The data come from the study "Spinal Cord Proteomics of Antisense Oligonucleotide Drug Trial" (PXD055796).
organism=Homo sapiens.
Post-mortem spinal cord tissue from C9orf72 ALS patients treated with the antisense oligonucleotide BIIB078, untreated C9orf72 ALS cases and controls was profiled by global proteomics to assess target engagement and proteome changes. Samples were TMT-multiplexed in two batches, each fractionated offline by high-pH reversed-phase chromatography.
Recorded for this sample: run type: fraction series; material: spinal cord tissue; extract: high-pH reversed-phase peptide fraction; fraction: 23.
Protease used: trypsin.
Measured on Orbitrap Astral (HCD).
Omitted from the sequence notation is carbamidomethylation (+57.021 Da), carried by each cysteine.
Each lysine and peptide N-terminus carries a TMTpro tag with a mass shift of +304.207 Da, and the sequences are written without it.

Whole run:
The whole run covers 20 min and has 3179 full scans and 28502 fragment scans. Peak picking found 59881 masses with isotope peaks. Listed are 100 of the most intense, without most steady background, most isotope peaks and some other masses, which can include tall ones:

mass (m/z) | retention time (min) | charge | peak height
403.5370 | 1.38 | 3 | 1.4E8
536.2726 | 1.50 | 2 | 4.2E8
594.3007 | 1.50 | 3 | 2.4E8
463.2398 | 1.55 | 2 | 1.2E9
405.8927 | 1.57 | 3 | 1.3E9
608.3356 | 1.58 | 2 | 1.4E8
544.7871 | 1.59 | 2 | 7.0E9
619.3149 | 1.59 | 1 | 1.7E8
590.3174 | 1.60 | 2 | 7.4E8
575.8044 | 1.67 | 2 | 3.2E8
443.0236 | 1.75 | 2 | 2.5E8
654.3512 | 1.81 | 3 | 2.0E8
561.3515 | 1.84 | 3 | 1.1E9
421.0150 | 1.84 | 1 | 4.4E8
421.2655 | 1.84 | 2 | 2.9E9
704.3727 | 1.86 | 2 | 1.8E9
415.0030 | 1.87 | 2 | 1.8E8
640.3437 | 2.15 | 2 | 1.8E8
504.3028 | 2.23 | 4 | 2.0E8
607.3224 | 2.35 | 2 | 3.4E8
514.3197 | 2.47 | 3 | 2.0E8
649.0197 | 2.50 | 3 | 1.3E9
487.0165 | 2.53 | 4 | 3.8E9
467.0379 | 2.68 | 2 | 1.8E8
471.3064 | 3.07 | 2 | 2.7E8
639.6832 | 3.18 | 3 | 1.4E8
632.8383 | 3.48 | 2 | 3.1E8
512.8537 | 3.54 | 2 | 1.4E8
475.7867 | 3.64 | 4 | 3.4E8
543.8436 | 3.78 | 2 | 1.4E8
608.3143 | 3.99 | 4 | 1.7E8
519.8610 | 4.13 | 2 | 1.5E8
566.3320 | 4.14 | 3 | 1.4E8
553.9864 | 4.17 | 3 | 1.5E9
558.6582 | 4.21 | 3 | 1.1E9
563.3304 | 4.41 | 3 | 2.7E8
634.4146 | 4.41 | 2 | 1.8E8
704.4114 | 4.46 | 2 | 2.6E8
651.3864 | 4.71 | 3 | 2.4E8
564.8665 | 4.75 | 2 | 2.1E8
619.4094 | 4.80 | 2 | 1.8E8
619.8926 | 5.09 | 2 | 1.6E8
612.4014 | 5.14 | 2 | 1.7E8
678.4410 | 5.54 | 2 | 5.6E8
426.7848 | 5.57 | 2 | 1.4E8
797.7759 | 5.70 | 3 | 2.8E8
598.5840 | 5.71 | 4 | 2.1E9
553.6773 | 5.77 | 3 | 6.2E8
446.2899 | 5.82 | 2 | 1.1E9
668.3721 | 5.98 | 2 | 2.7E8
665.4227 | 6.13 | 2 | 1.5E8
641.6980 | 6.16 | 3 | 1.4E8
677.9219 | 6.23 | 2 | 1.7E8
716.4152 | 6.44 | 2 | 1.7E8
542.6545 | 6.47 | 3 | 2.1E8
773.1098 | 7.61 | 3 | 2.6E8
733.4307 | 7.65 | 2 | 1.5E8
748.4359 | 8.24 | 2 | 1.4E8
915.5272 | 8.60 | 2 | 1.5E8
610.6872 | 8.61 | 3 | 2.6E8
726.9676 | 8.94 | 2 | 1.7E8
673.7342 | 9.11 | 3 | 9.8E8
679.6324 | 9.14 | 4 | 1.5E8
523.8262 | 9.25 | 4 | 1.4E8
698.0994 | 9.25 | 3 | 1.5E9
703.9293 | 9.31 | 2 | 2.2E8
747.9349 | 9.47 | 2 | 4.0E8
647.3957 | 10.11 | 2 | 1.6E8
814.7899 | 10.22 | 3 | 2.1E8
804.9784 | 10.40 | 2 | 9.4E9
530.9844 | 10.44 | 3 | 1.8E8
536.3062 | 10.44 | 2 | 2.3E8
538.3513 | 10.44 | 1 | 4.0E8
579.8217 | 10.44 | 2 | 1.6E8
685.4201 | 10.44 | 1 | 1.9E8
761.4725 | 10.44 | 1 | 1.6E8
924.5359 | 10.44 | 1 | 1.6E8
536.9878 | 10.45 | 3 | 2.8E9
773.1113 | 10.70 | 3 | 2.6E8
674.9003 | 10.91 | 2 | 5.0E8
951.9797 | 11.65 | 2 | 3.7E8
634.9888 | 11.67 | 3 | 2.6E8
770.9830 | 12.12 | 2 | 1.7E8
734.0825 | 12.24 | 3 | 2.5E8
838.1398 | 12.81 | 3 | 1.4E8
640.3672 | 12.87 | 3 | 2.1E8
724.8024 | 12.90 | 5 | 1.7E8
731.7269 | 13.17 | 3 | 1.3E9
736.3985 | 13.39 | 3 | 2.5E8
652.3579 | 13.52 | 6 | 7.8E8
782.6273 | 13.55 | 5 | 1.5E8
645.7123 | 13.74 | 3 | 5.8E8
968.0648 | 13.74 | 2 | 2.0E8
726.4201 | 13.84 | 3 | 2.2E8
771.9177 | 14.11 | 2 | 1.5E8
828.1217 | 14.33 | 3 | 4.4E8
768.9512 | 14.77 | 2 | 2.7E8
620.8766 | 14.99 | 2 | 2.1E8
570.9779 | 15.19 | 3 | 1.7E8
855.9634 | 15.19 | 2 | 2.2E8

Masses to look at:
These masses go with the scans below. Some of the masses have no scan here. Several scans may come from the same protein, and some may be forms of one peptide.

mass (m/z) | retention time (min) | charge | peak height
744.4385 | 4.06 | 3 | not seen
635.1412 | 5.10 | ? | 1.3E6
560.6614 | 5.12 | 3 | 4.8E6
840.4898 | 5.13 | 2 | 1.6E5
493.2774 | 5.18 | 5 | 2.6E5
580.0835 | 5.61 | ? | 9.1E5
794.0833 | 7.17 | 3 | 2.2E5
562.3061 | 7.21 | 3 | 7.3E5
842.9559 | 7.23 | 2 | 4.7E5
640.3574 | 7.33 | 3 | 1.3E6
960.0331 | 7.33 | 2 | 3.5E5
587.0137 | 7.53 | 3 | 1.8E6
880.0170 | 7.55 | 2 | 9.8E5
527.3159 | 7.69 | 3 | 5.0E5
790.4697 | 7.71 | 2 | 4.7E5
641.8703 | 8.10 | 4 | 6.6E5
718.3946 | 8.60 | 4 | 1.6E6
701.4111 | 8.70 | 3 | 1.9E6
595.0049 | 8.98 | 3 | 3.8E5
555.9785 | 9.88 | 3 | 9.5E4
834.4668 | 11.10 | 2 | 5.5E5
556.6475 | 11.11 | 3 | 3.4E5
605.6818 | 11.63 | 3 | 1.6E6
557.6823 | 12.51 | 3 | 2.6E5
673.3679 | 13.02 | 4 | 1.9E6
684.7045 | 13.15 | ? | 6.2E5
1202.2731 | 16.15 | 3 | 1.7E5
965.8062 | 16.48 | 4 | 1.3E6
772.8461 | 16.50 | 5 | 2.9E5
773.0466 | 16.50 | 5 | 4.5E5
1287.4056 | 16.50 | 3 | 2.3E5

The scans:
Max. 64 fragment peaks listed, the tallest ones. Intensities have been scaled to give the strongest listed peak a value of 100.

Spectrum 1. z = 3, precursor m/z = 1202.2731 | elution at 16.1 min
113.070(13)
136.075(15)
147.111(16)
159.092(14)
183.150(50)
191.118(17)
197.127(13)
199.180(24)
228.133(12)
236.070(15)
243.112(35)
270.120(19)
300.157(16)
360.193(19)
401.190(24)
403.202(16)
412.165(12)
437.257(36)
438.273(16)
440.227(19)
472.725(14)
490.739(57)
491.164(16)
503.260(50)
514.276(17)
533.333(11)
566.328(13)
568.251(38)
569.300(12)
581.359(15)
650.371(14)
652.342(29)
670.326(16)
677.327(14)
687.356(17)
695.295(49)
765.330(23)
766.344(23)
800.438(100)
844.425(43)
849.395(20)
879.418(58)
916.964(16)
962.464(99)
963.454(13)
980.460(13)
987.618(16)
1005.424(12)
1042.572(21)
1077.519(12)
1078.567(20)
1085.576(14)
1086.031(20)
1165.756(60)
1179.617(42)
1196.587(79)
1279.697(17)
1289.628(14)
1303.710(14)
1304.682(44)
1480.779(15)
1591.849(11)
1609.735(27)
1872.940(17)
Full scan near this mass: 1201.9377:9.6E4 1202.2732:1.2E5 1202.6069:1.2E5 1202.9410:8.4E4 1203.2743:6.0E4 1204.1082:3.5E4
Suggested sequence: CDDAITPLLNQWTYQAMVHELLGINNNR via the M+1 peak
Conf.: probable, 90%
Next best: none
Marked peaks: 136.075 imm. Y | 159.092 imm. W | 300.157 int(DAI) | 403.202 y3 | 437.257 a1 | 438.273 int(PLLN) | 566.328 int(PLLNQ) | 670.326 y6-NH3 | 687.356 y6 | 695.295 b3 | 766.344 b4 | 800.438 y7 | 879.418 b5 | 962.464 b6-H2O | 980.460 b6 | 1042.572 y9 | 1077.519 b7 | 1179.617 y10 | 1303.710 b9 | 1480.779 y13 | 1872.940 y16

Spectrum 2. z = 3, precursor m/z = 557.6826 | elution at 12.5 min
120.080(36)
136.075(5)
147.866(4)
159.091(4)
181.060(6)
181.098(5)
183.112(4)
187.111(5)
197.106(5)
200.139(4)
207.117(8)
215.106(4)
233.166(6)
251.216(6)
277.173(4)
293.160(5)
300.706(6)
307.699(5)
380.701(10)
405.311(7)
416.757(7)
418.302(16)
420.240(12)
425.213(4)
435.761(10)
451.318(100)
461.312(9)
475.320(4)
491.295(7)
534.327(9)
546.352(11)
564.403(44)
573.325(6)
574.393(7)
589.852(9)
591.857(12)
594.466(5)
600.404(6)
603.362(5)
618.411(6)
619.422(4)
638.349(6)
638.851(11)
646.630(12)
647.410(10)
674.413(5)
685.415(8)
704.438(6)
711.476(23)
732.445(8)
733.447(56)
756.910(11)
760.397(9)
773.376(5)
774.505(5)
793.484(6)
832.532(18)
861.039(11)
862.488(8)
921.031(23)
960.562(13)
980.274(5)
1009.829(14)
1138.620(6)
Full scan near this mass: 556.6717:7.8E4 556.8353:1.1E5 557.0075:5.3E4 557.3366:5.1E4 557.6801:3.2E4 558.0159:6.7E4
Suggested sequence: LTVDVQFLK
Conf.: confident, 99%
Next best: none
Marked peaks: 120.080 imm. F | 418.302 b1 | 451.318 y1 | 564.403 y2 | 600.404 b3-H2O | 618.411 b3 | 711.476 y3 | 733.447 b4 | 960.562 b6

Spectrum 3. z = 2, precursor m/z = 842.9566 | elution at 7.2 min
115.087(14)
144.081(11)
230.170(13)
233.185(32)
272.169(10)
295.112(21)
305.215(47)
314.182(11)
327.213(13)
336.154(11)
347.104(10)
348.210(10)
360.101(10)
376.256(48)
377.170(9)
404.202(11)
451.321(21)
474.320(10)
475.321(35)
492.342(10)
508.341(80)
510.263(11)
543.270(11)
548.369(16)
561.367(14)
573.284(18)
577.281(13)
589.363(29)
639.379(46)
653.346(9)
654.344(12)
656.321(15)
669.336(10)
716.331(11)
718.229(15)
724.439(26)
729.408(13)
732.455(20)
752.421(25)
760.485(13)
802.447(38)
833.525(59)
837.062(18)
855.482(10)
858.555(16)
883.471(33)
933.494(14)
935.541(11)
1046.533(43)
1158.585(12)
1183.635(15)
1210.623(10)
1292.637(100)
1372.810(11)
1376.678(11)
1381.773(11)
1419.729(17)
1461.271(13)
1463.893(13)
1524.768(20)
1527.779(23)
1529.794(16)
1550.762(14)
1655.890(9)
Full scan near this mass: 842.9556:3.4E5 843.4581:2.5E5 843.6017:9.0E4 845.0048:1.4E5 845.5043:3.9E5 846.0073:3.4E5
Suggested sequence: AVNYMYMGK
Conf.: confident, 99%
Next best: none
Marked peaks: 295.112 int(YM) | 305.215 whole tag | 376.256 b1 | 451.321 y1 | 475.321 b2 | 508.341 y2 | 561.367 a3 | 589.363 b3 | 639.379 y3 | 752.421 b4 | 802.447 y4 | 883.471 b5 | 933.494 y5 | 1046.533 b6 | 1292.637 y8-NH3

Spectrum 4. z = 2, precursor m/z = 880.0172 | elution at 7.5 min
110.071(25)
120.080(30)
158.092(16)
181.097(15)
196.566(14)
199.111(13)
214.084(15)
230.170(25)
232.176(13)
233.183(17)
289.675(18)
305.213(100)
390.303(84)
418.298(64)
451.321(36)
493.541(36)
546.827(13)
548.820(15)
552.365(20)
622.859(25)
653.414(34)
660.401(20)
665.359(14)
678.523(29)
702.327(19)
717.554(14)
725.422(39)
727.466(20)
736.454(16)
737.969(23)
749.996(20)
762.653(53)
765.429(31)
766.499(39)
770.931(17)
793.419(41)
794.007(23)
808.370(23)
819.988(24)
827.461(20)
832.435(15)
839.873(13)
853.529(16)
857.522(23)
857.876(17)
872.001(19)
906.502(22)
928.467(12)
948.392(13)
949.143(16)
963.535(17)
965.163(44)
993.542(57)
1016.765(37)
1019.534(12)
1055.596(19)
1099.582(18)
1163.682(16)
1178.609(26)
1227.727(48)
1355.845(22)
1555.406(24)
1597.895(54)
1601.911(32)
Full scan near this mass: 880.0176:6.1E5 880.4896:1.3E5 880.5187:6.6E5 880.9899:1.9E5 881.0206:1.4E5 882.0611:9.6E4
Suggested sequence: ICSQLSLTTK
Conf.: confident, 99%
Next best: none
Marked peaks: 305.213 whole tag | 390.303 a1 | 418.298 b1 | 451.321 y1 | 552.365 y2 | 653.414 y3 | 665.359 b3 | 765.429 a4 | 766.499 y4 | 793.419 b4 | 853.529 y5 | 906.502 b5 | 993.542 b6

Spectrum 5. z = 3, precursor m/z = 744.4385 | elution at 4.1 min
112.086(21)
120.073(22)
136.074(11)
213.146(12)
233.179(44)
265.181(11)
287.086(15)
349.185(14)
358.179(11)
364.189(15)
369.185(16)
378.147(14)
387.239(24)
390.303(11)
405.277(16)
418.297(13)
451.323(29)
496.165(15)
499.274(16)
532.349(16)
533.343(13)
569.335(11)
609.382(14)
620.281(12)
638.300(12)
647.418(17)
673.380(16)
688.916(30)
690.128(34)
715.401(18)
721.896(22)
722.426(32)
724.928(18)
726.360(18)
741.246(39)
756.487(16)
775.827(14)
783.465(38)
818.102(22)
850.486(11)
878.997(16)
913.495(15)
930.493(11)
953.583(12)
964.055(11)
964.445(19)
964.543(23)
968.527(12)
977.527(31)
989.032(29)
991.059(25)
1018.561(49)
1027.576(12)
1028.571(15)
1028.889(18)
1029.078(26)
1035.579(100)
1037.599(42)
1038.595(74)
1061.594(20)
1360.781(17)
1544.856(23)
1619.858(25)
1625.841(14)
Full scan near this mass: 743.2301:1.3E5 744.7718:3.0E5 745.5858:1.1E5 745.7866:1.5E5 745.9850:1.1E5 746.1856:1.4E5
Suggested sequence: LGGPPGPTRPLTSSSAK
Conf.: probable, 90%
Next best: none
Marked peaks: 112.086 imm. R-NH3 | 390.303 a1 | 418.297 b1 | 451.323 y1 | 532.349 b3 | 569.335 b9²⁺ | 609.382 y3 | 724.928 b12²⁺ | 783.465 b6 | 850.486 y14²⁺ | 878.997 y15²⁺

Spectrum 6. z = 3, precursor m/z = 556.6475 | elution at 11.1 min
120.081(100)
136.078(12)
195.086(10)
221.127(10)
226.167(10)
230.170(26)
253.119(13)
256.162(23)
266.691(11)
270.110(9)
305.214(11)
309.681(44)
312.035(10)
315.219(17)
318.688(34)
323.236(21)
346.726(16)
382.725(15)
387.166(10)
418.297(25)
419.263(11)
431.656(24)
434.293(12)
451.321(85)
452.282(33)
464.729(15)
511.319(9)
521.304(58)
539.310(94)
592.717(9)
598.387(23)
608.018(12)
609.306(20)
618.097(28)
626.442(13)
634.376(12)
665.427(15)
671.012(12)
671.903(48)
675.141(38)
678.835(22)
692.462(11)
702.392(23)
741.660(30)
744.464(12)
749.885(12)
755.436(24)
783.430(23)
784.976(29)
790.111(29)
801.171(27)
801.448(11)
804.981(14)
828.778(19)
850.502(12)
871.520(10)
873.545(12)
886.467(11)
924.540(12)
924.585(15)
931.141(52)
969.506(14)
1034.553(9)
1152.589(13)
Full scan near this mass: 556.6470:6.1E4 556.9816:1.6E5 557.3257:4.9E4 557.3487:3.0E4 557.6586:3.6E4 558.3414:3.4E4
Suggested sequence: FSPFADTFK
Conf.: confident, 99%
Next best: none
Marked peaks: 120.081 imm. F | 226.167 y1²⁺ | 305.214 whole tag | 434.293 y1-NH3 | 451.321 y1 | 452.282 b1 | 511.319 a2 | 521.304 b2-H2O | 539.310 b2 | 598.387 y2 | 755.436 a4 | 783.430 b4 | 969.506 b6

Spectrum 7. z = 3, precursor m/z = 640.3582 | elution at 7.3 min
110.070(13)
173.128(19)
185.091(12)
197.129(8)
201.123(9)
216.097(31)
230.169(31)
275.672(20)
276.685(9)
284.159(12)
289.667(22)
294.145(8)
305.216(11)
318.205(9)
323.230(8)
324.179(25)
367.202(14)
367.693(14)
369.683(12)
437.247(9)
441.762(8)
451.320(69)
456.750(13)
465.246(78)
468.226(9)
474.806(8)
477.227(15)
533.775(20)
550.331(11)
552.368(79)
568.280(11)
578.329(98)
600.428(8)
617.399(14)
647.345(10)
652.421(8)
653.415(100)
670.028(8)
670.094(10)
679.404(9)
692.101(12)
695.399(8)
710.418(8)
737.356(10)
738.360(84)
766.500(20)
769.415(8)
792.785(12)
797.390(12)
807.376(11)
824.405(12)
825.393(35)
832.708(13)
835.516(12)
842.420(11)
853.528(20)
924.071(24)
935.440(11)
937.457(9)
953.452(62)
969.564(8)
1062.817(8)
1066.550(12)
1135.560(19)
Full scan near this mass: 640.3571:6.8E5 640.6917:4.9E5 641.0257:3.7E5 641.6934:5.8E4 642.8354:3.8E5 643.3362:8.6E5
Against scan 4, the neutral mass is about 160.03 Da heavier. Shared peaks include scan 4's y1, y2, y3, y4 and y5. Shifted by that mass: scan 4's b1 to 578.329 (b2 here), b3 to 825.393 (b4 here), b4 to 953.452 (b5 here).
Suggested sequence: CICSQLSLTTK
Conf.: confident, 99%
Next best: none
Marked peaks: 173.128 int(LS-CO) | 201.123 int(LS) | 216.097 int(SQ) | 276.685 y2²⁺ | 305.216 whole tag | 318.205 y3-H2O²⁺ | 437.247 a1 | 451.320 y1 | 465.246 b1 | 474.806 y6-H2O²⁺ | 550.331 a2 | 552.368 y2 | 578.329 b2 | 653.415 y3 | 738.360 b3 | 766.500 y4 | 807.376 b4-H2O | 825.393 b4 | 835.516 y5-H2O | 853.528 y5 | 935.440 b5-H2O | 953.452 b5 | 1135.560 b7-H2O

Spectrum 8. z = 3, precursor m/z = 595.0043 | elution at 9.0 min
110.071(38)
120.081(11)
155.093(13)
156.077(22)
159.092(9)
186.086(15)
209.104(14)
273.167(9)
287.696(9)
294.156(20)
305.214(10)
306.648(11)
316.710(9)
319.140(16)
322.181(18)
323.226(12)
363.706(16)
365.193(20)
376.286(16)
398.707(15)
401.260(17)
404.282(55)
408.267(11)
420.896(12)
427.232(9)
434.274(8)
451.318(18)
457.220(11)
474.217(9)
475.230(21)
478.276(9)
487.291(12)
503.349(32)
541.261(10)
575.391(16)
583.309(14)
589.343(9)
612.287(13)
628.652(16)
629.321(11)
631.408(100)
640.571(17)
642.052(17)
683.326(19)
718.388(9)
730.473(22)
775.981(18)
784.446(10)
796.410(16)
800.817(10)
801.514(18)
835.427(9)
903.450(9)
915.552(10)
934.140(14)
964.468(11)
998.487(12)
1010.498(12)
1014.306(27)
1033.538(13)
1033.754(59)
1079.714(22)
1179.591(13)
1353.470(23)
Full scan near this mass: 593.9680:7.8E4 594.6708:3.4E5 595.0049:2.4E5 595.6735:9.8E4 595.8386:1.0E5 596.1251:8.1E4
Suggested sequence: unknown

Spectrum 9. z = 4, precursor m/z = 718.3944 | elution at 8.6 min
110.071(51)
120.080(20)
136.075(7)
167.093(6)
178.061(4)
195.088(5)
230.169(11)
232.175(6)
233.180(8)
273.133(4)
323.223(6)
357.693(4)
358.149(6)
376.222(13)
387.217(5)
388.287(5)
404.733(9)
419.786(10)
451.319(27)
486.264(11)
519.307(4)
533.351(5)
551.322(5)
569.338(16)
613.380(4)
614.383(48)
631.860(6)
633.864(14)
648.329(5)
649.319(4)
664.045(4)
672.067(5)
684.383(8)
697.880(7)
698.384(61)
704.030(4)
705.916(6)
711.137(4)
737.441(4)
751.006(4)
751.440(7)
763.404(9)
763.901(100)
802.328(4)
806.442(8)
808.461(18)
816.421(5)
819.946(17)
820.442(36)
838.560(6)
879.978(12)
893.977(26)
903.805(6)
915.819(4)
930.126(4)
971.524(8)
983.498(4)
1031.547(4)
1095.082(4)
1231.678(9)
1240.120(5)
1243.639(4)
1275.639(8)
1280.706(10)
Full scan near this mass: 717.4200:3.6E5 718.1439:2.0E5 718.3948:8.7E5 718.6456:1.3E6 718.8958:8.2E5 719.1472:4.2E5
Suggested sequence: TKPSDEEMLFIYGHYK
Conf.: confident, 99%
Next best: none
Marked peaks: 110.071 imm. H | 120.080 imm. F | 136.075 imm. Y | 167.093 int(GH-CO) | 195.088 int(GH) | 358.149 int(YGH) | 376.222 y3²⁺ | 404.733 y4²⁺ | 419.786 b2²⁺ | 451.319 y1 | 486.264 y5²⁺ | 569.338 b5²⁺ | 614.383 y2 | 633.864 b6²⁺ | 698.384 b7²⁺ | 751.440 y3 | 763.901 b8²⁺ | 808.461 y4 | 820.442 b9²⁺ | 838.560 b2 | 893.977 b10²⁺ | 971.524 y5 | 1231.678 y7

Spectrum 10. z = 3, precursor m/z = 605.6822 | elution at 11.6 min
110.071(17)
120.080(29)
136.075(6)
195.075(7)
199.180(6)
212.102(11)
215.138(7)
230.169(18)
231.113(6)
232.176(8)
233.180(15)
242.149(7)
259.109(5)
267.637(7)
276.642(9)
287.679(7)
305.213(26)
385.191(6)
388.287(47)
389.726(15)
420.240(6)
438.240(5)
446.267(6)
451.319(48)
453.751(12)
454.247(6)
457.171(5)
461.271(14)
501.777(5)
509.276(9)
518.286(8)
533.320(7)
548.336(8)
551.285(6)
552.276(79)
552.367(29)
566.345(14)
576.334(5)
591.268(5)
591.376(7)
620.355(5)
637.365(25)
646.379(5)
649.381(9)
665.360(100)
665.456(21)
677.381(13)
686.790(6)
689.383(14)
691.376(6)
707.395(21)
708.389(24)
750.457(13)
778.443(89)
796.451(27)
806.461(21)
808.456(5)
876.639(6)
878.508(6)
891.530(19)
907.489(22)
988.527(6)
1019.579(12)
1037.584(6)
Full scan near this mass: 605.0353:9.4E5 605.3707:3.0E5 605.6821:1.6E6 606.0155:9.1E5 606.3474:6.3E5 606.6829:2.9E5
Suggested sequence: SCLLLQFT(-18.01)DK
Conf.: probable, 85%
Next best: SCLLLQFTD(-18.01)K - unlikely, 5%
Marked peaks (top candidate): 120.080 imm. F | 231.113 int(FT(-18.01)) | 242.149 int(LQ) | 305.213 whole tag | 389.726 y4-H2O²⁺ | 451.319 y1 | 453.751 y5-H2O²⁺ | 454.247 y5-NH3²⁺ | 548.336 y2-H2O | 552.276 b2 | 566.345 y2 | 637.365 a3 | 649.381 y3 | 665.360 b3 | 778.443 b4 | 796.451 y4 | 891.530 b5 | 907.489 y5-NH3 | 1019.579 b6 | 1037.584 y6

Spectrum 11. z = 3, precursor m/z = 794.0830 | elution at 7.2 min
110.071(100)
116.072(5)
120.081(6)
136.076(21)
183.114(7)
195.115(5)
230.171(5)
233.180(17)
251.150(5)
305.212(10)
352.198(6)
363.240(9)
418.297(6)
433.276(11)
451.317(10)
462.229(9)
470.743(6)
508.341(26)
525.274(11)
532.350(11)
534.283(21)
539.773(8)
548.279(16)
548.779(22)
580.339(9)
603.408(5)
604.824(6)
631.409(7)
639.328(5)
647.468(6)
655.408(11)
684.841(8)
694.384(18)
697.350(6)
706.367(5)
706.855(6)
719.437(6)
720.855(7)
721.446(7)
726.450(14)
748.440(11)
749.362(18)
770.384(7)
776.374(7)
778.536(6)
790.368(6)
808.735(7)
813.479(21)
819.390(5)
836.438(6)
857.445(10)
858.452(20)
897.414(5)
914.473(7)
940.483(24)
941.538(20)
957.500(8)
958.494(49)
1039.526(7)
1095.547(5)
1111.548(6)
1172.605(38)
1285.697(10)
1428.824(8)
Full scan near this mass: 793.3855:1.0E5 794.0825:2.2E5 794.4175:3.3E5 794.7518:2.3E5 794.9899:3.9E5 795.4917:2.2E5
Suggested sequence: QFNYTHICAGASAFGK
Conf.: confident, 99%
Next best: none
Marked peaks: 110.071 imm. H | 120.081 imm. F | 136.076 imm. Y | 251.150 int(HI) | 305.212 whole tag | 352.198 int(THI) | 433.276 b1 | 451.317 y1 | 508.341 y2 | 539.773 b6-NH3²⁺ | 548.279 b6²⁺ | 580.339 b2 | 604.824 b7²⁺ | 655.408 y3 | 684.841 b8²⁺ | 694.384 b3 | 726.450 y4 | 813.479 y5 | 819.390 b12-NH3²⁺ | 857.445 b4 | 940.483 b5-H2O | 941.538 y7 | 958.494 b5 | 1095.547 b6 | 1172.605 y9 | 1285.697 y10

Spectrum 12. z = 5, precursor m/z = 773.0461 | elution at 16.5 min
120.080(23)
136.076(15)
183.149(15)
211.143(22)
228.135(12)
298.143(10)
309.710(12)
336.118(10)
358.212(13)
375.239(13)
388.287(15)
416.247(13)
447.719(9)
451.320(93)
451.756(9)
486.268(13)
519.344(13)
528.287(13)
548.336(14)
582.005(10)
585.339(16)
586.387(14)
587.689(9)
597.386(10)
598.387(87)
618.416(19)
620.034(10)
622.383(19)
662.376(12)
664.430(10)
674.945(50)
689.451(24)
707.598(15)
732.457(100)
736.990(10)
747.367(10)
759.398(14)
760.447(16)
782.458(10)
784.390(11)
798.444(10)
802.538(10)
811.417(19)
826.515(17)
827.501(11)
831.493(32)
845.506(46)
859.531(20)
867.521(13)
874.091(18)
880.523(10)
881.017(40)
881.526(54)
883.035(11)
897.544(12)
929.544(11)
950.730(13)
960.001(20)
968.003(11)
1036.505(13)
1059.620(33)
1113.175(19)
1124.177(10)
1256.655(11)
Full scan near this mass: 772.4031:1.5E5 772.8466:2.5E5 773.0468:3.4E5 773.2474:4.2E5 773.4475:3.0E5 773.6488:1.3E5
Suggested sequence: TIVAINKDPEAPIFQVADYGIVADLFK via the M+1 peak
Conf.: confident, 99%
Next best: none
Marked peaks: 120.080 imm. F | 136.076 imm. Y | 183.149 int(PI-CO) | 211.143 int(PI) | 228.135 int(IN) | 336.118 int(DYG) | 358.212 int(PIF) | 451.320 y1 | 486.268 int(PIFQ) | 519.344 b2 | 548.336 int(KD) | 585.339 int(PIFQV) | 598.387 y2 | 618.416 b3 | 662.376 int(NKD) | 674.945 b7²⁺ | 689.451 b4 | 732.457 b8²⁺ | 802.538 b5 | 826.515 y4 | 845.506 b10²⁺ | 880.523 y5-NH3 | 881.017 b11²⁺ | 881.526 b11²⁺ isotope | 897.544 y5 | 929.544 b12²⁺ | 1059.620 b14²⁺ | 1256.655 y20²⁺

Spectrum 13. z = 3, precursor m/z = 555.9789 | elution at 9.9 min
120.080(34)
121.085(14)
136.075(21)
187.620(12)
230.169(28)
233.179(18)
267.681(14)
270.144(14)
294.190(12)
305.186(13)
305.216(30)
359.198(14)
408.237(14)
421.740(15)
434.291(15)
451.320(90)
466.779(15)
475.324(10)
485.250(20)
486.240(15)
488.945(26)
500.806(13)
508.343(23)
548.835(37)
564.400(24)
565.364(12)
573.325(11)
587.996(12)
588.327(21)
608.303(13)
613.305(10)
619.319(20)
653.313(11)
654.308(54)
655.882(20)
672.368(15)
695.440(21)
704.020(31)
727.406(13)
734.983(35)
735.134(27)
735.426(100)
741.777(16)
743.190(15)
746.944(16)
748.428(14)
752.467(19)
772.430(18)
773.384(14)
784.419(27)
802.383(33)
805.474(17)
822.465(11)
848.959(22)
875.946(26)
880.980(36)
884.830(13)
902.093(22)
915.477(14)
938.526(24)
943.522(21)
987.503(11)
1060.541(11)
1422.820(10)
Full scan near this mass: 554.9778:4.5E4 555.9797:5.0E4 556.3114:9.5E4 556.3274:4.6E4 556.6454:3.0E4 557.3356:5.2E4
Suggested sequence: SM(+15.99)DFIGMIK
Conf.: confident, 98%
Next best: none
Marked peaks: 120.080 imm. F | 305.216 whole tag | 434.291 y1-NH3 | 451.320 y1 | 564.400 y2 | 654.308 b3 | 695.440 y3 | 735.426 y4-NH3 | 752.467 y4

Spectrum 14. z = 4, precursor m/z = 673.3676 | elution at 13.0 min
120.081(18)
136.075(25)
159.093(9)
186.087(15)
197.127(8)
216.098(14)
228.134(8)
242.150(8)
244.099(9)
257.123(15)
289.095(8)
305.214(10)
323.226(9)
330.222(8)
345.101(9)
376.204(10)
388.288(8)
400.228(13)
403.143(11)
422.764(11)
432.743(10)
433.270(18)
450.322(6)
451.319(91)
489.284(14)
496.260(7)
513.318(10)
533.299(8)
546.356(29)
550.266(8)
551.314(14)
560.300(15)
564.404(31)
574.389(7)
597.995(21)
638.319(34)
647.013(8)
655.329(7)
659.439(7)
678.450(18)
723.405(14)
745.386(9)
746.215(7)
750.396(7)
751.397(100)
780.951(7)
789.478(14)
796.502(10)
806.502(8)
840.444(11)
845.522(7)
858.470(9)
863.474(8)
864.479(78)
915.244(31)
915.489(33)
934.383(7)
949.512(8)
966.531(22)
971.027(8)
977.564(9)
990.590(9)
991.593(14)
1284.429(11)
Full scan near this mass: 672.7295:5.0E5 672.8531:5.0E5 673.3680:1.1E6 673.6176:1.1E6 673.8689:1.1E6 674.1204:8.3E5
Suggested sequence: MDSLLIAGQINTYCQNIK
Conf.: confident, 99%
Next best: none
Marked peaks: 136.075 imm. Y | 186.087 int(GQ) | 216.098 int(NT) | 228.134 int(IN) | 242.150 int(QI) | 257.123 int(AGQ) | 289.095 int(CQ) | 305.214 whole tag | 451.319 y1 | 564.404 y2 | 638.319 b3 | 678.450 y3 | 723.405 a4 | 751.397 b4 | 789.478 y4-NH3 | 806.502 y4 | 864.479 b5 | 949.512 y5-NH3 | 966.531 y5 | 977.564 b6

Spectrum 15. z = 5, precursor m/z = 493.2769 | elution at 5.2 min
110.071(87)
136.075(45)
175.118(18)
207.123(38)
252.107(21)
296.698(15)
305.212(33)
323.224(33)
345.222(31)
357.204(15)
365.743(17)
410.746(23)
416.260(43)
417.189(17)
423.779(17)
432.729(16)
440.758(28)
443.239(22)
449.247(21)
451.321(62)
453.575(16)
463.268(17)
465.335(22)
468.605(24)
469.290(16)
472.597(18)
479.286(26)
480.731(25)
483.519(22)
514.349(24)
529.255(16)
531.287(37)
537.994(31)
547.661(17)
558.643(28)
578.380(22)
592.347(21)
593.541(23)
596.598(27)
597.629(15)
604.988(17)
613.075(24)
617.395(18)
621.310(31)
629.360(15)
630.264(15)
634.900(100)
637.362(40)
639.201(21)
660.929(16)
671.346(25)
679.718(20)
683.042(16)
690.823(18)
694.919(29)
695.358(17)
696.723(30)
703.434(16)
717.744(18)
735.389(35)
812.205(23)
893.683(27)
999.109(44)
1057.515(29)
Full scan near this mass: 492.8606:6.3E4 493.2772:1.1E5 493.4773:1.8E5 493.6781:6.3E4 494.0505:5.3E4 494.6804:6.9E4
Suggested sequence: LSALRPIVNHPHYEDAGLR
Conf.: probable, 90%
Next best: none
Marked peaks: 110.071 imm. H | 136.075 imm. Y | 175.118 y1 | 305.212 whole tag | 345.222 y3 | 416.260 y4 | 469.290 b10³⁺ | 480.731 y8²⁺ | 529.255 y9²⁺ | 531.287 y5 | 634.900 b9²⁺ | 683.042 b15³⁺ | 694.919 b10-NH3²⁺ | 703.434 b10²⁺ | 1057.515 y9

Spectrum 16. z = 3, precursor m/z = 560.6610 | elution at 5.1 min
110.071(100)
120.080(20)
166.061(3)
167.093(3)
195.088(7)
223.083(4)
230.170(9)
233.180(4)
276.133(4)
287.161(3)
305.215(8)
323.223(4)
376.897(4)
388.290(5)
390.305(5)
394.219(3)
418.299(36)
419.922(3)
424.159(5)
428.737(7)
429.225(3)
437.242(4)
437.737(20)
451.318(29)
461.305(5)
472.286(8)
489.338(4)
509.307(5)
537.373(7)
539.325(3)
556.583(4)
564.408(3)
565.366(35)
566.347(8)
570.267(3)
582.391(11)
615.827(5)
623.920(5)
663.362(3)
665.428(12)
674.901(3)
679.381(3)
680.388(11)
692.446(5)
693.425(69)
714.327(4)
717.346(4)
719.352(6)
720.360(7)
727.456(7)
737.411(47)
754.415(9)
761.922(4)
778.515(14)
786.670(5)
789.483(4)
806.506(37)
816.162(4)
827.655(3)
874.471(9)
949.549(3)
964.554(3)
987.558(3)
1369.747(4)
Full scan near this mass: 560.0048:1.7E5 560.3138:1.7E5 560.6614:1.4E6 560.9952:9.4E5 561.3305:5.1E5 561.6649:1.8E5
Suggested sequence: LFQIHGNDK
Conf.: confident, 99%
Next best: none
Marked peaks: 110.071 imm. H | 120.080 imm. F | 167.093 int(HG-CO) | 195.088 int(HG) | 276.133 int(FQ) | 305.215 whole tag | 390.305 a1 | 418.299 b1 | 424.159 int(HGND) | 428.737 y5-H2O²⁺ | 429.225 y5-NH3²⁺ | 437.737 y5²⁺ | 451.318 y1 | 472.286 b5²⁺ | 537.373 a2 | 565.366 b2 | 566.347 y2 | 663.362 y3-NH3 | 665.428 a3 | 680.388 y3 | 693.425 b3 | 737.411 y4 | 778.515 a4 | 789.483 b4-NH3 | 806.506 b4 | 874.471 y5 | 987.558 y6

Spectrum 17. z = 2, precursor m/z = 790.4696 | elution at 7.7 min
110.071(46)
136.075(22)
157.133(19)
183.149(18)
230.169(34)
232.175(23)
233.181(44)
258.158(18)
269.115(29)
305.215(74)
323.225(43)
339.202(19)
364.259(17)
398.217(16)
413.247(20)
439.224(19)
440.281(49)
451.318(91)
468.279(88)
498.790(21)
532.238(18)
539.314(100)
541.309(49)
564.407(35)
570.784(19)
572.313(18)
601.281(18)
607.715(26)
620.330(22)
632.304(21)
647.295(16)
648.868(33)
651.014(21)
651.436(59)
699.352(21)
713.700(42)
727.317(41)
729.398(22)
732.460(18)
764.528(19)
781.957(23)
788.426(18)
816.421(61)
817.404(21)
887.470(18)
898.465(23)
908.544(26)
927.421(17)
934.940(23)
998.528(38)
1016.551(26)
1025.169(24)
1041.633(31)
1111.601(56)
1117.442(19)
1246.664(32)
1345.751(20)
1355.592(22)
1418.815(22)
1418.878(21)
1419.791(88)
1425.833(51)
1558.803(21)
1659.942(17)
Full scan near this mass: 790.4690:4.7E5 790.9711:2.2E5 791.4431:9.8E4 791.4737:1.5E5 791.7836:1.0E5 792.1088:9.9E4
Suggested sequence: YAYNISLK
Conf.: confident, 99%
Next best: none
Marked peaks: 136.075 imm. Y | 305.215 whole tag | 440.281 a1 | 451.318 y1 | 468.279 b1 | 539.314 b2 | 564.407 y2 | 651.436 y3 | 764.528 y4 | 781.957 precursor-NH3²⁺ | 788.426 a4 | 816.421 b4 | 998.528 b6-H2O | 1016.551 b6 | 1041.633 y6 | 1111.601 b7-H2O

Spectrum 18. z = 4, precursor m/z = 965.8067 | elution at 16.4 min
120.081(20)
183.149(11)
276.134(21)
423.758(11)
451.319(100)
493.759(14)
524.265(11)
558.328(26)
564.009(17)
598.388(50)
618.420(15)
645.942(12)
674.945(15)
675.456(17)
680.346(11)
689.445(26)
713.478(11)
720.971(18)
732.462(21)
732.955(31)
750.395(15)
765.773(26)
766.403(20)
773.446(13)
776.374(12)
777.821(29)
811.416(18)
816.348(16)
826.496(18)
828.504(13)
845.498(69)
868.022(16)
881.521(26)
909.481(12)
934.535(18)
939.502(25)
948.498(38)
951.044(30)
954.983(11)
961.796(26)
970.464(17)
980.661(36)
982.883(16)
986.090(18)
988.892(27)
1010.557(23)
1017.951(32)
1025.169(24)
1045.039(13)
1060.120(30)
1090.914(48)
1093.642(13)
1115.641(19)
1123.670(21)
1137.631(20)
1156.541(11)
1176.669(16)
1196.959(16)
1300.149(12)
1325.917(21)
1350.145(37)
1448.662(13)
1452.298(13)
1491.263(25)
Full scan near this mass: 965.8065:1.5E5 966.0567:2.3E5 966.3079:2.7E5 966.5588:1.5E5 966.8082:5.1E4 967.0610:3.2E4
Suggested sequence: TIVAINKDPEAPIFQVADYGIVADLFK
Conf.: probable, 90%
Next best: none
Marked peaks: 120.081 imm. F | 451.319 y1 | 598.388 y2 | 618.420 b3 | 674.945 b7²⁺ | 689.445 b4 | 732.462 b8²⁺ | 826.496 y4 | 845.498 b10²⁺ | 986.090 b13²⁺ | 1123.670 b15²⁺

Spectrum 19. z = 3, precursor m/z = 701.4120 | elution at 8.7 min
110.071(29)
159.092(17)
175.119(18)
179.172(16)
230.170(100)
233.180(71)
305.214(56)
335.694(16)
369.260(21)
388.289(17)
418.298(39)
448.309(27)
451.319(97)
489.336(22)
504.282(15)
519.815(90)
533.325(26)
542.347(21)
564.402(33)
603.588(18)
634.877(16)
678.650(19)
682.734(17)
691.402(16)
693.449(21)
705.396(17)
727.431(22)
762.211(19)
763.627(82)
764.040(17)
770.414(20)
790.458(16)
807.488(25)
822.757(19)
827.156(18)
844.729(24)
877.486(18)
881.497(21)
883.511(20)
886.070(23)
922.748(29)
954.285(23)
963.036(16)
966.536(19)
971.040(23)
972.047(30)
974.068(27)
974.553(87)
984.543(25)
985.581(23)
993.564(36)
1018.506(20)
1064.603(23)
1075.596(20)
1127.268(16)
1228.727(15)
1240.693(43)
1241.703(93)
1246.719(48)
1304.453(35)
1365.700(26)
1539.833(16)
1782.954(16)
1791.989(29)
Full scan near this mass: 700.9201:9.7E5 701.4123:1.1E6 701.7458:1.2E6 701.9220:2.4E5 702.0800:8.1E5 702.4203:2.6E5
Suggested sequence: KWDAWNELK
Conf.: confident, 99%
Next best: none
Marked peaks: 159.092 imm. W | 305.214 whole tag | 369.260 b1²⁺ | 451.319 y1 | 519.815 b3²⁺ | 564.402 y2 | 693.449 y3 | 705.396 b6²⁺ | 790.458 y4-NH3 | 807.488 y4 | 993.564 y5 | 1064.603 y6 | 1365.700 y8

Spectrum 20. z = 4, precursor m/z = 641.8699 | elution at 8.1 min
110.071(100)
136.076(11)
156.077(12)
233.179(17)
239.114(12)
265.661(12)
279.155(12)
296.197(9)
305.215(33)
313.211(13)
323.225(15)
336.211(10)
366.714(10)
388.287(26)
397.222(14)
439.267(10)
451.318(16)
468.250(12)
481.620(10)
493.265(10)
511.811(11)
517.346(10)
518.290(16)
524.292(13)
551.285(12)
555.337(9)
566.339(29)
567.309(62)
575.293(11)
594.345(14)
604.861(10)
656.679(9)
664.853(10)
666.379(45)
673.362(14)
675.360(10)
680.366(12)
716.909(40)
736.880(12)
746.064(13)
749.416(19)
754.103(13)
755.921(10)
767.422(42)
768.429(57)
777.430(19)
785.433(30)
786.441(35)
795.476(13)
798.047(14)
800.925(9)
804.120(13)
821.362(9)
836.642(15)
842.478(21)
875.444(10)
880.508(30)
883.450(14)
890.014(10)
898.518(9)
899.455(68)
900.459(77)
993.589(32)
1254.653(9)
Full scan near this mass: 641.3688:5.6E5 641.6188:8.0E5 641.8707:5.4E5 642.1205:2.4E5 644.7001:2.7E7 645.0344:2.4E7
Suggested sequence: FDVTLLHTKPEVAAQER via the M+2 peak
Conf.: confident, 99%
Next best: none
Marked peaks: 110.071 imm. H | 305.215 whole tag | 555.337 b9³⁺ | 567.309 b2 | 666.379 b3 | 673.362 y6 | 716.909 y10²⁺ | 749.416 b4-H2O | 767.422 b4 | 768.429 b4 isotope | 785.433 y11²⁺ | 880.508 b5 | 890.014 y13-NH3²⁺ | 898.518 y13²⁺ | 899.455 y8 | 900.459 y8 isotope | 993.589 b6

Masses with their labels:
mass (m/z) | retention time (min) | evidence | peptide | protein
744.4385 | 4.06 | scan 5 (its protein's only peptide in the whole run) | LGGPPGPTRPLTSSSAK | ASPSCR1 (rests on one peptide)
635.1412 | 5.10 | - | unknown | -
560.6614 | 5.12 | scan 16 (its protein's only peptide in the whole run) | LFQIHGNDK | AVIL (rests on one peptide)
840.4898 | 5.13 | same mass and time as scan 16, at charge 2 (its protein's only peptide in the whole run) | LFQIHGNDK | AVIL (rests on one peptide)
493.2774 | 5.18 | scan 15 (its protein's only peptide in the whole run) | LSALRPIVNHPHYEDAGLR | DPY19L1 (rests on one peptide)
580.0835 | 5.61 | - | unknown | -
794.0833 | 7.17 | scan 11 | QFNYTHICAGASAFGK | ETFA
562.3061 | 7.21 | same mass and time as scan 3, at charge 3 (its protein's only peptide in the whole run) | AVNYMYMGK | PTGR3 (rests on one peptide)
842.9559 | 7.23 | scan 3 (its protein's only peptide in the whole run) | AVNYMYMGK | PTGR3 (rests on one peptide)
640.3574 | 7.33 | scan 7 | CICSQLSLTTK | SCRN1
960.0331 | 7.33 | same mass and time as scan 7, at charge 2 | CICSQLSLTTK | SCRN1
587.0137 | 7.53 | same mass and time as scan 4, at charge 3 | ICSQLSLTTK | SCRN1
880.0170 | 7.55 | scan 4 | ICSQLSLTTK | SCRN1
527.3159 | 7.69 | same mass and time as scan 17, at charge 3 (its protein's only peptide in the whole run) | YAYNISLK | EIF2B5 (rests on one peptide)
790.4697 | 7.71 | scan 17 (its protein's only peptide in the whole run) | YAYNISLK | EIF2B5 (rests on one peptide)
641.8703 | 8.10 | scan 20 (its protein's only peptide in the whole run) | FDVTLLHTKPEVAAQER via the M+2 peak | AVIL (rests on one peptide)
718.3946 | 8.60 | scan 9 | TKPSDEEMLFIYGHYK | DBI
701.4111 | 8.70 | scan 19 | KWDAWNELK | DBI
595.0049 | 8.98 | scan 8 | unknown | -
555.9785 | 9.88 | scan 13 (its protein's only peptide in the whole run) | SM(+15.99)DFIGMIK | VPS35L (rests on one peptide)
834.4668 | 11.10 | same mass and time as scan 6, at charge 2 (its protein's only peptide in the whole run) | FSPFADTFK | RAPGEF1 (rests on one peptide)
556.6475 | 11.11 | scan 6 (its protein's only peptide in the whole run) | FSPFADTFK | RAPGEF1 (rests on one peptide)
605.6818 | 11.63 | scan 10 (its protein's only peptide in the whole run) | SCLLLQFT(-18.01)DK (site uncertain) | RAB2A (or a close relative) (rests on one peptide)
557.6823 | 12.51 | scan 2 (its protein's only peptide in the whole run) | LTVDVQFLK | NAAA (rests on one peptide)
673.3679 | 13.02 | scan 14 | MDSLLIAGQINTYCQNIK | EIF3H
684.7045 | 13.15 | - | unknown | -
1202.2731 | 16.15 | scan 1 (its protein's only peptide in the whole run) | CDDAITPLLNQWTYQAMVHELLGINNNR via the M+1 peak | VPS45 (rests on one peptide)
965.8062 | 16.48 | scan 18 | TIVAINKDPEAPIFQVADYGIVADLFK | ETFA
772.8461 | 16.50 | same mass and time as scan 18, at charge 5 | TIVAINKDPEAPIFQVADYGIVADLFK | ETFA
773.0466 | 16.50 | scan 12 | TIVAINKDPEAPIFQVADYGIVADLFK via the M+1 peak | ETFA
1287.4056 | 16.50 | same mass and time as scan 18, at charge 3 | TIVAINKDPEAPIFQVADYGIVADLFK | ETFA

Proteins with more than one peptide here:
- Scans 4 and 7: 2 peptides of Secernin-1 (SCRN1, Q12765). These scans cover residues 186-196 of its 414 residues.
- Scans 9 and 19: 2 peptides of Acyl-CoA-binding protein (DBI, P07108). These scans cover residues 18-33 and 55-63 of its 87 residues.
- Scans 11, 12 and 18: 2 peptides of Electron transfer flavoprotein subunit alpha, mitochondrial (ETFA, P13804). These scans cover residues 102-117 and 295-321 of its 333 residues.
- Scans 16 and 20: 2 peptides of Advillin (AVIL, O75366). These scans cover residues 372-388 and 514-522 of its 819 residues.